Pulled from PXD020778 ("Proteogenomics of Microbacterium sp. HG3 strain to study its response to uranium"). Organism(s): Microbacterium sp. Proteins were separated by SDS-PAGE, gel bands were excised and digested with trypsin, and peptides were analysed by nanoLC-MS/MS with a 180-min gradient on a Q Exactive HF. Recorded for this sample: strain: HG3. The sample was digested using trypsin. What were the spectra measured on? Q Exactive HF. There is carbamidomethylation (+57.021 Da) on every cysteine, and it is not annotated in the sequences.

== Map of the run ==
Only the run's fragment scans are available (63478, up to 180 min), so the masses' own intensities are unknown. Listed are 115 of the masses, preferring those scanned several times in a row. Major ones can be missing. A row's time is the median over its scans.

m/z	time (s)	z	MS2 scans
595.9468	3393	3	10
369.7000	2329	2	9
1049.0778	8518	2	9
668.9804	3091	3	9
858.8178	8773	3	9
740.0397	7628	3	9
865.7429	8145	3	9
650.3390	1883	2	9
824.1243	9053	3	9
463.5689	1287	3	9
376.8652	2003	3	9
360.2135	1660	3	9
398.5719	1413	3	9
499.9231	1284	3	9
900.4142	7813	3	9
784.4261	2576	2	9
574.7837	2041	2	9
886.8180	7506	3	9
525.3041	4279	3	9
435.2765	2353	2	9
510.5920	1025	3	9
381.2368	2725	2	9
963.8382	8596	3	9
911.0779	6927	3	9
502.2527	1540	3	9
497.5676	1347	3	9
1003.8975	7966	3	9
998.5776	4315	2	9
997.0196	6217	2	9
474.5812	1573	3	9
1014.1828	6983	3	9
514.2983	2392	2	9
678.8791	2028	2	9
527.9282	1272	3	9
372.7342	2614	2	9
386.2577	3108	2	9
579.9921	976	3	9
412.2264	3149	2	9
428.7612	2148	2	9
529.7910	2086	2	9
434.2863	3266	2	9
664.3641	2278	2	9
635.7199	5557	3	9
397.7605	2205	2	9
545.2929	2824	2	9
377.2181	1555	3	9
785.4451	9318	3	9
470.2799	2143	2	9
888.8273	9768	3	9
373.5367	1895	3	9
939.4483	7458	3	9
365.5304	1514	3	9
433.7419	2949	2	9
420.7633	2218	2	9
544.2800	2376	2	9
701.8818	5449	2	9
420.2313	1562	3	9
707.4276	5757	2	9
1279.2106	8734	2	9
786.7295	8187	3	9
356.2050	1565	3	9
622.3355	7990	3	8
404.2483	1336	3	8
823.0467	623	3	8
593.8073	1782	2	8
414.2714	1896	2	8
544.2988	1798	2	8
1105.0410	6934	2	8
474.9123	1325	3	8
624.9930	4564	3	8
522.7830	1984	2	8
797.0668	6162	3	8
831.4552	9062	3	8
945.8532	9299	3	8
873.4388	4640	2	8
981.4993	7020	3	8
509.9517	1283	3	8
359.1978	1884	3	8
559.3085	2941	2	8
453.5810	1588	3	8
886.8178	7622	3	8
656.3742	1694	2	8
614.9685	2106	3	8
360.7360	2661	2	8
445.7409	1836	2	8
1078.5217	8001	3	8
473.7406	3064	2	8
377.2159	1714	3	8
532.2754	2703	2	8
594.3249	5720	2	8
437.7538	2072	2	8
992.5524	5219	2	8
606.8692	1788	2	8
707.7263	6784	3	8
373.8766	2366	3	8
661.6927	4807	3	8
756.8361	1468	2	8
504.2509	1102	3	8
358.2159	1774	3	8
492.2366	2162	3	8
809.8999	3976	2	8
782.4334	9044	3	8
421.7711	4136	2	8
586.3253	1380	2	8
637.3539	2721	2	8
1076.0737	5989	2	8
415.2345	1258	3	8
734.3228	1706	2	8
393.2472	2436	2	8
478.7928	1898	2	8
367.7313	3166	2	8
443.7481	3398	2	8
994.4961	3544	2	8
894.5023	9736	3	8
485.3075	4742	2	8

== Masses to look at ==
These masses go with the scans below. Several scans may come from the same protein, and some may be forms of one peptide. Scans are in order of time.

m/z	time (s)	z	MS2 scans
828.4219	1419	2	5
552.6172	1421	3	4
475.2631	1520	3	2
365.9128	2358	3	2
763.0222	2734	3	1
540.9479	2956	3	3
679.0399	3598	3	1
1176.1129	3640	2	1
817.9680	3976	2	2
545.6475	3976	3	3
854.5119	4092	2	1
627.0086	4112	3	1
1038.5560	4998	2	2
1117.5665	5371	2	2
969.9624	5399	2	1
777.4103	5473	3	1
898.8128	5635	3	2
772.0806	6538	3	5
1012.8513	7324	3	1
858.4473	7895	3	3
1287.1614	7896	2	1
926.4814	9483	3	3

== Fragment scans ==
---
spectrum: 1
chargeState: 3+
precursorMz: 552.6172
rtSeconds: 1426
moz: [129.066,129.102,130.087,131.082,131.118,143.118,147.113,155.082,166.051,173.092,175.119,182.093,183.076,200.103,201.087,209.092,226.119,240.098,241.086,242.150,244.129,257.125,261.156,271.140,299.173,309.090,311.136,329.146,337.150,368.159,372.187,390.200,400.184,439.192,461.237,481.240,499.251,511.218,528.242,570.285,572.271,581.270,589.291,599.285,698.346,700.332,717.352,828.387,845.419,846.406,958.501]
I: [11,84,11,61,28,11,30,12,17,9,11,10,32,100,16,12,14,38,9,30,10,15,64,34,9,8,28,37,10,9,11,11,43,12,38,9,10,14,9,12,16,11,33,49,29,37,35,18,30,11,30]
Suggested sequence: AQAEQAVLQQQAENK [very strong, 99%]
Identified fragments: y1-H2O at 129.102; y1-NH3 at 130.087; y2(2+) at 131.082; y1 at 147.113; internal AE-CO at 173.092; b2-H2O at 182.093; b2-NH3 at 183.076; b2 at 200.103; internal AE at 201.087; internal LQ at 242.150; y2-NH3 at 244.129; internal QQ at 257.125; y2 at 261.156; b3 at 271.140; internal QAV at 299.173; internal QAE-H2O at 311.136; internal QAE at 329.146; y3-H2O at 372.187; y3 at 390.200; b4 at 400.184; y4 at 461.237; b5-NH3 at 511.218; b5 at 528.242; y5-NH3 at 572.271; b6-H2O at 581.270; y5 at 589.291; b6 at 599.285; b7 at 698.346; y6-NH3 at 700.332; y6 at 717.352; y7-NH3 at 828.387; y7 at 845.419; y8 at 958.501

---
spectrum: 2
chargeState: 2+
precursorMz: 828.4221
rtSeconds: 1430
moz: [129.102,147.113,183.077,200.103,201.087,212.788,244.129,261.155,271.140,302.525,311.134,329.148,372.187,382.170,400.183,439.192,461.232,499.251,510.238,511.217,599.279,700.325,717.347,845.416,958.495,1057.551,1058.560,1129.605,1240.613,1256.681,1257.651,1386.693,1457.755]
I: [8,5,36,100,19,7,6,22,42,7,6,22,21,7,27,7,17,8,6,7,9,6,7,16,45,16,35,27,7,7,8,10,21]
The same neutral mass as scan 1, at another charge and at about the same time. The peaks in common include scan 1's b4, b6, y1, y2, y4, y6, y7 and y8.
Suggested sequence: AQAEQAVLQQQAENK [very strong, 99%]
Identified fragments: y1-H2O at 129.102; y1 at 147.113; b2-NH3 at 183.077; b2 at 200.103; internal AE at 201.087; y2-NH3 at 244.129; y2 at 261.155; b3 at 271.140; internal QAE-H2O at 311.134; internal QAE at 329.148; y3-H2O at 372.187; b4-H2O at 382.170; b4 at 400.183; y4 at 461.232; b5-H2O at 510.238; b5-NH3 at 511.217; b6 at 599.279; y6-NH3 at 700.325; y6 at 717.347; y7 at 845.416; y8 at 958.495; y9 at 1057.551

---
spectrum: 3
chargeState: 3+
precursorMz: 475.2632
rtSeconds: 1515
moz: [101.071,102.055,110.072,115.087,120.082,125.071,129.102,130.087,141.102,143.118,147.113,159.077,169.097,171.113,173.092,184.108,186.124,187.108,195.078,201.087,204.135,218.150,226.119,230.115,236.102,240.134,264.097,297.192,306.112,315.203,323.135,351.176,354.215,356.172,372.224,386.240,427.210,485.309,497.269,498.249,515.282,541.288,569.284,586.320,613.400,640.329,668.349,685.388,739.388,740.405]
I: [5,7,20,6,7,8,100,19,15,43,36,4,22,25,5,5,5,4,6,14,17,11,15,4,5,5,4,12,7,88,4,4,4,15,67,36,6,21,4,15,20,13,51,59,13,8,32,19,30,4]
Suggested sequence: FAHAAAVAVAEAPAK [very strong, 99%]
Protein: Chromosomal replication initiator protein DnaA (dnaA, A0ACD4B6B5, Microbacterium maritypicum)
Identified fragments: immonium E at 102.055; immonium H at 110.072; immonium F at 120.082; y1-H2O at 129.102; y1-NH3 at 130.087; internal AP-CO at 141.102; internal AV-CO at 143.118; y1 at 147.113; internal AP at 169.097; internal AV at 171.113; internal AE-CO at 173.092; internal AE at 201.087; y2 at 218.150; internal APA at 240.134; y3-H2O at 297.192; y3 at 315.203; internal AHAA at 351.176; b3 at 356.172; y4 at 386.240; b4 at 427.210; y5-H2O at 497.269; b5 at 498.249; y5 at 515.282; a6 at 541.288; b6 at 569.284; y6 at 586.320; b7 at 668.349; y7 at 685.388; b8 at 739.388

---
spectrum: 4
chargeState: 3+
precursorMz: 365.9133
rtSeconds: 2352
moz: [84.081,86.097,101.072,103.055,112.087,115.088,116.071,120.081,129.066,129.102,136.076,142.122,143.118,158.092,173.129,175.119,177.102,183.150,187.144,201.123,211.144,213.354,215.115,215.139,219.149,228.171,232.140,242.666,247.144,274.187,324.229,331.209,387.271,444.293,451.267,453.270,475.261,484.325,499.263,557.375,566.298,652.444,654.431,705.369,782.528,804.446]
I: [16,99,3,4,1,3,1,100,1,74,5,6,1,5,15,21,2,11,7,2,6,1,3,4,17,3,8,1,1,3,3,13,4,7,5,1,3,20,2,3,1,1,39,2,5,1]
Suggested sequence: ITVKPILVGR [very strong, 99%]
Identified fragments: immonium K-NH3 at 84.081; immonium L/I at 86.097; immonium R-NH3 at 112.087; y1-NH3 at 158.092; internal TV-CO at 173.129; y1 at 175.119; internal PI-CO at 183.150; a2 at 187.144; internal TV at 201.123; internal PI at 211.144; y2-NH3 at 215.115; b2 at 215.139; internal VK at 228.171; y2 at 232.140; internal PIL at 324.229; y3 at 331.209; y4 at 444.293; y5 at 557.375; b6 at 652.444; y6 at 654.431; y7 at 782.528

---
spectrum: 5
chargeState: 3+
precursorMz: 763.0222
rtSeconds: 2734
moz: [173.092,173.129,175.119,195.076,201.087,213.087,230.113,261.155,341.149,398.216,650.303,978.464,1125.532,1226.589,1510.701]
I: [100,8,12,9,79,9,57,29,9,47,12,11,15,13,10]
Suggested sequence: AETQEAFFHTFNTLHDHNK [strong, 90%]
Protein: Chromosomal replication initiator protein DnaA (dnaA, A0ACD4B6B5, Microbacterium maritypicum)
Identified fragments: a2 at 173.092; b2 at 201.087; internal TQ at 230.113; y2 at 261.155; y3 at 398.216; y5 at 650.303; y8 at 978.464; y9 at 1125.532; y10 at 1226.589; y12 at 1510.701

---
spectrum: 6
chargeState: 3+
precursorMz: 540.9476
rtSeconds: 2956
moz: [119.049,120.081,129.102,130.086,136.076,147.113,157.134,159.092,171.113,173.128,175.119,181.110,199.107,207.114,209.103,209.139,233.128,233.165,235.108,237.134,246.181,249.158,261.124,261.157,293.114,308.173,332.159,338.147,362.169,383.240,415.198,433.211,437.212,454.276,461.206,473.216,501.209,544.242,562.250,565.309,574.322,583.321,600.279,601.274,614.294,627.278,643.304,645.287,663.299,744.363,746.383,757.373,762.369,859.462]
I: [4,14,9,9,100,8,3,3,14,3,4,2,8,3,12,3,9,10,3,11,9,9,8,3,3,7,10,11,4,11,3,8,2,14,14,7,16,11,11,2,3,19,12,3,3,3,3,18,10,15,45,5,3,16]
Suggested sequence: TPYAETVIYEAHVK [very strong, 99%]
Identified fragments: y1-H2O at 129.102; y1-NH3 at 130.086; immonium Y at 136.076; y1 at 147.113; a2 at 171.113; internal AH-CO at 181.110; b2 at 199.107; internal YA-CO at 207.114; internal AH at 209.103; internal HV-CO at 209.139; internal PY-CO at 233.128; internal YA at 235.108; internal HV at 237.134; y2 at 246.181; internal PY at 261.124; internal YE at 293.114; internal AHV at 308.173; internal PYA at 332.159; internal EAH at 338.147; b3 at 362.169; y3 at 383.240; b4-H2O at 415.198; b4 at 433.211; internal EAHV at 437.212; y4 at 454.276; internal PYAE at 461.206; internal YEAH at 501.209; b5-H2O at 544.242; b5 at 562.250; y5-H2O at 565.309; y5 at 583.321; b6-H2O at 645.287; b6 at 663.299; b7-H2O at 744.363; y6 at 746.383; b7 at 762.369; y7 at 859.462

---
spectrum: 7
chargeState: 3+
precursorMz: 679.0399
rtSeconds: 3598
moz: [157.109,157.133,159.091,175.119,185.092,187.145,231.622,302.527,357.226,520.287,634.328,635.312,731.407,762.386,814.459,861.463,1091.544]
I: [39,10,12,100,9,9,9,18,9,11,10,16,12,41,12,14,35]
Suggested sequence: RSIYNQVTEITTQLGRR [strong, 90%]
Protein: Chromosomal replication initiator protein DnaA (dnaA, A0ACD4B6B5, Microbacterium maritypicum)
Identified fragments: y1-H2O at 157.109; y1 at 175.119; b3 at 357.226; b4 at 520.287; b5 at 634.328; b6 at 762.386; y7-NH3 at 814.459; b7 at 861.463; b9 at 1091.544

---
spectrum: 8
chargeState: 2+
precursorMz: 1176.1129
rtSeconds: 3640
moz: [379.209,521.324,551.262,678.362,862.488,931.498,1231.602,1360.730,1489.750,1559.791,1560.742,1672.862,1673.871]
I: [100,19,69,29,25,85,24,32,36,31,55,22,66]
Suggested sequence: VVVNHELAEQQTAPIAVGDFGR picked at isotope +1 [strong, 90%]
Protein: Chromosomal replication initiator protein DnaA (dnaA, A0ACD4B6B5, Microbacterium maritypicum)
Identified fragments: y3 at 379.209; y5 at 551.262; b6 at 678.362; b8 at 862.488; y9 at 931.498; y15 at 1559.791; y16 at 1672.862; y16 M+1 at 1673.871

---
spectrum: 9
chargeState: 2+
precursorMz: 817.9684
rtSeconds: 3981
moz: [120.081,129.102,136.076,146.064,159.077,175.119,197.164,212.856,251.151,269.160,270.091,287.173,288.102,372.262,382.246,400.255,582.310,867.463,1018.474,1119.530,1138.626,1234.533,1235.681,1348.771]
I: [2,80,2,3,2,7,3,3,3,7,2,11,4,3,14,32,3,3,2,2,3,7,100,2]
Suggested sequence: GTKIPATVTALPFYR [very strong, 99%]
Identified fragments: immonium F at 120.081; immonium Y at 136.076; b2 at 159.077; y1 at 175.119; b3-H2O at 269.160; b3 at 287.173; a4 at 372.262; b4-H2O at 382.246; b4 at 400.255; y4 at 582.310; y7 at 867.463; y10 at 1138.626; y11 at 1235.681; y12 at 1348.771

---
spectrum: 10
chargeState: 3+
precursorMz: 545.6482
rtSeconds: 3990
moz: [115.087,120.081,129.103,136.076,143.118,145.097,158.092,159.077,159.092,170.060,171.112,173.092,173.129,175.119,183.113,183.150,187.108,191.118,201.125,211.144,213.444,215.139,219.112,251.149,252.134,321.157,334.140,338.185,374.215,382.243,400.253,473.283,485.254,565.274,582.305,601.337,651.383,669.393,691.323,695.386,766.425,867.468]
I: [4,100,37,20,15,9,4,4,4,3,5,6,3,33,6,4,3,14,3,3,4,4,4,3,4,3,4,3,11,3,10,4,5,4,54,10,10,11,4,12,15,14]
Same neutral mass as scan 9, at another charge and at about the same time. Shared peaks include scan 9's b2, b4, y1, y4 and y7.
Suggested sequence: GTKIPATVTALPFYR [very strong, 99%]
Identified fragments: immonium F at 120.081; immonium Y at 136.076; internal AT-CO at 145.097; y1-NH3 at 158.092; b2 at 159.077; internal AT at 173.092; internal TV-CO at 173.129; y1 at 175.119; internal TV-H2O at 183.113; internal IP-CO at 183.150; internal TV at 201.125; internal IP at 211.144; y2-NH3 at 321.157; y2 at 338.185; b4-H2O at 382.243; b4 at 400.253; y3 at 485.254; y4-NH3 at 565.274; y4 at 582.305; b7-H2O at 651.383; b7 at 669.393; y5 at 695.386; y6 at 766.425; y7 at 867.468

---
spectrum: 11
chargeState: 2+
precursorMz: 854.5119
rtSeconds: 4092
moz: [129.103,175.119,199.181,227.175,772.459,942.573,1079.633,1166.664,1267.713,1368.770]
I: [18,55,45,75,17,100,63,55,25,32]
Suggested sequence: LILTTSHGLALTQALR [very strong, 99%]
Protein: Uncharacterized protein (MLI01_23430, A0A4Y4B6Q4, Microbacterium maritypicum)
Identified fragments: y1 at 175.119; a2 at 199.181; b2 at 227.175; y9 at 942.573; y10 at 1079.633; y11 at 1166.664; y12 at 1267.713; y13 at 1368.770

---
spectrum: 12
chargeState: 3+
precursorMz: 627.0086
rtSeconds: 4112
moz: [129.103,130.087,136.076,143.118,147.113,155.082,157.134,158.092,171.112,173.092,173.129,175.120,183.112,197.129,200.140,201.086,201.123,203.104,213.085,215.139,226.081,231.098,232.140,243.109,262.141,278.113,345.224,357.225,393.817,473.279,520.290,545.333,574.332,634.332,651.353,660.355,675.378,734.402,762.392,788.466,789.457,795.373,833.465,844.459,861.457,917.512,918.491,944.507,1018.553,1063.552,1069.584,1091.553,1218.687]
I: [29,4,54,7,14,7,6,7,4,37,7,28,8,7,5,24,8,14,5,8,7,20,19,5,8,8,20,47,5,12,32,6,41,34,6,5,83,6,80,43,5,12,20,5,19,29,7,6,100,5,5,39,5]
Compared with scan 7, this peptide measures about 156.09 Da lighter. The peaks in common include that scan's b3, b4, b5, b6, b7, b9 and y1.
Suggested sequence: RSIYNQVTEITTQLGR [very strong, 99%]
Protein: Chromosomal replication initiator protein DnaA (dnaA, A0ACD4B6B5, Microbacterium maritypicum)
Identified fragments: immonium Y at 136.076; internal LG-CO at 143.118; y1-NH3 at 158.092; internal LG at 171.112; internal SI-CO at 173.129; y1 at 175.120; internal SI-H2O at 183.112; internal IT-H2O at 197.129; internal SI at 201.123; internal TT at 203.104; internal TE-H2O at 213.085; internal IT at 215.139; internal TE at 231.098; y2 at 232.140; internal NQ at 243.109; internal YN at 278.113; y3 at 345.224; b3 at 357.225; y4 at 473.279; b4 at 520.290; y5 at 574.332; b5 at 634.332; y6 at 675.378; b6 at 762.392; y7 at 788.466; a7 at 833.465; b7 at 861.457; y8 at 917.512; b8-H2O at 944.507; y9 at 1018.553; a9 at 1063.552; b9 at 1091.553

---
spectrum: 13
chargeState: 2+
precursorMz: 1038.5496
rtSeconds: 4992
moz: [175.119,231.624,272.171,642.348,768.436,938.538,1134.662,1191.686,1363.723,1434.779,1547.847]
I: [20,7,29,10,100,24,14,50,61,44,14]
Suggested sequence: AEIGSALAGDGPVGLPGPASIAR [strong, 90%]
Identified fragments: y1 at 175.119; b7 at 642.348; y8 at 768.436; y10 at 938.538; y12 at 1134.662; y13 at 1191.686; y15 at 1363.723; y16 at 1434.779; y17 at 1547.847

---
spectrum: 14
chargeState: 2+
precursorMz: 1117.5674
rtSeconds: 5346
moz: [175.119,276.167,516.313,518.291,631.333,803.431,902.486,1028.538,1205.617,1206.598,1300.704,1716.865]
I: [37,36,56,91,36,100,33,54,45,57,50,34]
Suggested sequence: SRFEWGLITDVQAPDLETR picked at isotope +1 [weak, 60%] / something else [weak, 40%]
Protein: Chromosomal replication initiator protein DnaA (dnaA, A0ACD4B6B5, Microbacterium maritypicum), if the peptide is right
Identified fragments: y1 at 175.119; y2 at 276.167; y4 at 518.291; y9 at 1028.538

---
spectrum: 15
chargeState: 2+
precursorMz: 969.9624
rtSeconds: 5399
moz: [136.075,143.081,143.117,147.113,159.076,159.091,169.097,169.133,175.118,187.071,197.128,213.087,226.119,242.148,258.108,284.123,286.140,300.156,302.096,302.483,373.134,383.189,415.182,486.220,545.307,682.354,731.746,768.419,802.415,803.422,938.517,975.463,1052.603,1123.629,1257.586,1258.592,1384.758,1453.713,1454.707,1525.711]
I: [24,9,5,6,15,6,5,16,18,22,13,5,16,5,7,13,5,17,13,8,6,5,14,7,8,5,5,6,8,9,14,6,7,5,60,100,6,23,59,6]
Suggested sequence: DALDAPVPGEGDWAGLAER [strong, 90%]
Identified fragments: a2 at 159.076; immonium W at 159.091; y1 at 175.118; b2 at 187.071; internal AGL at 242.148; internal DAP at 284.123; b3 at 300.156; internal EGD at 302.096; b4 at 415.182; b5 at 486.220; y5 at 545.307; b7 at 682.354; y7 at 802.415; y12 at 1257.586; y14 at 1453.713

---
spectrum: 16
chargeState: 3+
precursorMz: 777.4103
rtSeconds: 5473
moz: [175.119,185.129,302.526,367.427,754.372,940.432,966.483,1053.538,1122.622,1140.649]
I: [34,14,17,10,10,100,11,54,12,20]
Suggested sequence: LRLPIM[Oxidation]EALSHIGEEVTSYR [strong, 90%]
Protein: Chromosomal replication initiator protein DnaA (dnaA, A0ACD4B6B5, Microbacterium maritypicum)
Identified fragments: y1 at 175.119; internal AL at 185.129; y6 at 754.372; y8 at 940.432; y9 at 1053.538; b10-H2O at 1122.622; b10 at 1140.649

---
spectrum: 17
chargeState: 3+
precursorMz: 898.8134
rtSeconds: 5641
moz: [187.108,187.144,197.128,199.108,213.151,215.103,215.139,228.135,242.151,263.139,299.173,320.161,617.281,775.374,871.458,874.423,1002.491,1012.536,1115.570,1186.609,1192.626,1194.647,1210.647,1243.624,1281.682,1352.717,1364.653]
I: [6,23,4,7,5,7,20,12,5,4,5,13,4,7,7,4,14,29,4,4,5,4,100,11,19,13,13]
Suggested sequence: TLATCEVVQLAGVAAPTPENGVEVIR [strong, 90%]
Identified fragments: a2 at 187.144; b2-H2O at 197.128; internal PT at 199.108; b2 at 215.139; internal VQ at 228.135; internal QL at 242.151; internal AGVA at 299.173; b7 at 775.374; b8 at 874.423; b9 at 1002.491; y9 at 1012.536; b10 at 1115.570; b11 at 1186.609; y11-H2O at 1192.626; y11 at 1210.647; b12 at 1243.624; y12 at 1281.682; y13 at 1352.717

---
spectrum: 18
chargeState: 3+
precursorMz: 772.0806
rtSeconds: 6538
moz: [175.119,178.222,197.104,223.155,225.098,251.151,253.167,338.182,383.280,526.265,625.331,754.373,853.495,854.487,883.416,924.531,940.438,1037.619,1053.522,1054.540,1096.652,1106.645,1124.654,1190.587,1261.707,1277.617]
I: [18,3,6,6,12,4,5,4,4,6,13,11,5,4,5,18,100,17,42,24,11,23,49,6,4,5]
Against scan 16, the neutral mass is about 15.99 Da lighter. The peaks in common include that scan's y1, y6, y8 and y9. Moved by the same mass: scan 16's b10 to 1124.654.
Suggested sequence: LRLPIMEALSHIGEEVTSYR [very strong, 99%]
Protein: Chromosomal replication initiator protein DnaA (dnaA, A0ACD4B6B5, Microbacterium maritypicum)
Identified fragments: y1 at 175.119; internal SH-CO at 197.104; internal HI-CO at 223.155; internal SH at 225.098; internal HI at 251.151; b2-NH3 at 253.167; y2 at 338.182; b3 at 383.280; y4 at 526.265; y5 at 625.331; y6 at 754.373; b7 at 853.495; y7 at 883.416; b8 at 924.531; y8 at 940.438; b9 at 1037.619; y9 at 1053.522; a10 at 1096.652; b10-H2O at 1106.645; b10 at 1124.654; y10 at 1190.587; b11 at 1261.707; y11 at 1277.617

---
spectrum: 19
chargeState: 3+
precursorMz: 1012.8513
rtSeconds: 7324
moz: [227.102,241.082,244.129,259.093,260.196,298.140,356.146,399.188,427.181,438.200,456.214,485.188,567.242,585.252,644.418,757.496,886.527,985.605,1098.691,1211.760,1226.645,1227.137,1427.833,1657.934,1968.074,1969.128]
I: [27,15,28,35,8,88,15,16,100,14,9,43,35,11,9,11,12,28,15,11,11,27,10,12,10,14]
Suggested sequence: GTPAEEPEEEPAAATESELLVEIRDLLK [strong, 90%]
Identified fragments: internal AAT at 244.129; y2 at 260.196; internal PAE at 298.140; internal EEP at 356.146; internal TPAE at 399.188; internal PAEE at 427.181; b5-H2O at 438.200; b5 at 456.214; internal EEPE at 485.188; b6-H2O at 567.242; b6 at 585.252; y5 at 644.418; y6 at 757.496; y7 at 886.527; y8 at 985.605; y9 at 1098.691; y10 at 1211.760; y22(2+) at 1226.645; y22(2+) M+1 at 1227.137; y12 at 1427.833; y14 at 1657.934; y18 at 1968.074

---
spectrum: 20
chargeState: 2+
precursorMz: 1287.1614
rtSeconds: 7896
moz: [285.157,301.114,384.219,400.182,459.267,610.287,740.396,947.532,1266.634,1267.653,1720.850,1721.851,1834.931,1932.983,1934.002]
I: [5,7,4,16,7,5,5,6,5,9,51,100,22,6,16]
Suggested sequence: IQDGQVVIPELDGFDELFVGINR [strong, 90%]
Identified fragments: internal GQV at 285.157; internal QDG at 301.114; internal DGQV at 400.182; y4 at 459.267; b7 at 740.396; y8 at 947.532; y11 at 1266.634; y15 at 1720.850; y15 M+1 at 1721.851; y17 at 1932.983

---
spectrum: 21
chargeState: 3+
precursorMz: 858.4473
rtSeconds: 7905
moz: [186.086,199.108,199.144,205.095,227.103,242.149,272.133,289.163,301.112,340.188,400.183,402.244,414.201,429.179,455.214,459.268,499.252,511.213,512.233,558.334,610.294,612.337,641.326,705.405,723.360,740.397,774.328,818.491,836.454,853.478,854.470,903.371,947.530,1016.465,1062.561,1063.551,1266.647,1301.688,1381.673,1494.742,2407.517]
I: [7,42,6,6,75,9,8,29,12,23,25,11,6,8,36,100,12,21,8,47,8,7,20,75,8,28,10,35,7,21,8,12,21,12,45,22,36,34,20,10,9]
Same neutral mass as scan 20, in a different charge state and at about the same time. The peaks in common include that scan's b7, y4, y8 and y11.
Suggested sequence: IQDGQVVIPELDGFDELFVGINR [very strong, 99%]
Identified fragments: internal GQ at 186.086; internal PE-CO at 199.108; internal VV at 199.144; internal GF at 205.095; internal PE at 227.103; b2 at 242.149; y2-NH3 at 272.133; y2 at 289.163; internal QDG at 301.112; internal IPE at 340.188; internal DGQV at 400.183; y3 at 402.244; b4 at 414.201; internal PELD at 455.214; y4 at 459.268; internal PELDG at 512.233; y5 at 558.334; b6 at 641.326; y6 at 705.405; b7-NH3 at 723.360; b7 at 740.397; y7 at 818.491; b8-NH3 at 836.454; b8 at 853.478; y8 at 947.530; y9 at 1062.561; y11 at 1266.647; y12 at 1381.673; y13 at 1494.742

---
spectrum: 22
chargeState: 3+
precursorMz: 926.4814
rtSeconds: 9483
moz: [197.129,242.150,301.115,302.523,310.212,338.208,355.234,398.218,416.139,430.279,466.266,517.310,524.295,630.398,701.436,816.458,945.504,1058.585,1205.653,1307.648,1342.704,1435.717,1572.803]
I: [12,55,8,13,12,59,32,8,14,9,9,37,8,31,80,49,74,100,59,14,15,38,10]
Suggested sequence: [Gln->pyro-Glu]-QILQGDDIADRVQHFIEDAISGVVR [very strong, 99%]
Identified fragments: a2 at 197.129; internal LQ at 242.150; internal QGD at 301.115; a3 at 310.212; b3 at 338.208; internal ILQ at 355.234; internal HFI at 398.218; internal QGDD at 416.139; y4 at 430.279; b4 at 466.266; y5 at 517.310; y6 at 630.398; y7 at 701.436; y8 at 816.458; y9 at 945.504; y10 at 1058.585; y11 at 1205.653; b12 at 1307.648; y12 at 1342.704; b13 at 1435.717

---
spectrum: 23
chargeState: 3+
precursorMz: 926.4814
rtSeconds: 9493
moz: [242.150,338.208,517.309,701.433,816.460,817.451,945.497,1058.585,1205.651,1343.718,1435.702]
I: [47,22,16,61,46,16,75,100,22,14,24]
Same precursor as scan 22 and at about the same time. Recurring here: that scan's b3, b13, y5, y7, y8, y9, y10 and y11.
Suggested sequence: [Gln->pyro-Glu]-QILQGDDIADRVQHFIEDAISGVVR [strong, 90%]
Identified fragments: internal LQ at 242.150; b3 at 338.208; y5 at 517.309; y7 at 701.433; y8 at 816.460; y9 at 945.497; y10 at 1058.585; y11 at 1205.651; b13 at 1435.702

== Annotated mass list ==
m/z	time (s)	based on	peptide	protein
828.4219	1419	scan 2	AQAEQAVLQQQAENK	-
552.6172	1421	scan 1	AQAEQAVLQQQAENK	-
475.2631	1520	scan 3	FAHAAAVAVAEAPAK	dnaA
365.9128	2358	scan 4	ITVKPILVGR	-
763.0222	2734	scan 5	AETQEAFFHTFNTLHDHNK	dnaA
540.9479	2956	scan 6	TPYAETVIYEAHVK	-
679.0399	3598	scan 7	RSIYNQVTEITTQLGRR	dnaA
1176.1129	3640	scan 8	VVVNHELAEQQTAPIAVGDFGR picked at isotope +1	dnaA
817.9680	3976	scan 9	GTKIPATVTALPFYR	-
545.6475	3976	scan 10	GTKIPATVTALPFYR	-
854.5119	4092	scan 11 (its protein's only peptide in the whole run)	LILTTSHGLALTQALR	Uncharacterized protein (A0A4Y4B6Q4) (rests on one peptide)
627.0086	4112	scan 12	RSIYNQVTEITTQLGR	dnaA
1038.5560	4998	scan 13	AEIGSALAGDGPVGLPGPASIAR	-
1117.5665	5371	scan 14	SRFEWGLITDVQAPDLETR picked at isotope +1 (uncertain)	dnaA, if the peptide is right
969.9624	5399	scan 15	DALDAPVPGEGDWAGLAER	-
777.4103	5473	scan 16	LRLPIM[Oxidation]EALSHIGEEVTSYR	dnaA
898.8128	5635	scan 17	TLATCEVVQLAGVAAPTPENGVEVIR	-
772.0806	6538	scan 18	LRLPIMEALSHIGEEVTSYR	dnaA
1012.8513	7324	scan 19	GTPAEEPEEEPAAATESELLVEIRDLLK	-
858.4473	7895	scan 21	IQDGQVVIPELDGFDELFVGINR	-
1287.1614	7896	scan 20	IQDGQVVIPELDGFDELFVGINR	-
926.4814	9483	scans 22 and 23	[Gln->pyro-Glu]-QILQGDDIADRVQHFIEDAISGVVR	-

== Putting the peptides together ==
- Scans 3, 5, 7, 8, 12, 16 and 18: 6 peptides of Chromosomal replication initiator protein DnaA (dnaA, A0ACD4B6B5, Microbacterium maritypicum). These scans cover residues 63-104, 143-157, 238-256 and 447-463 of its 463 residues. Scan 14 may belong here too.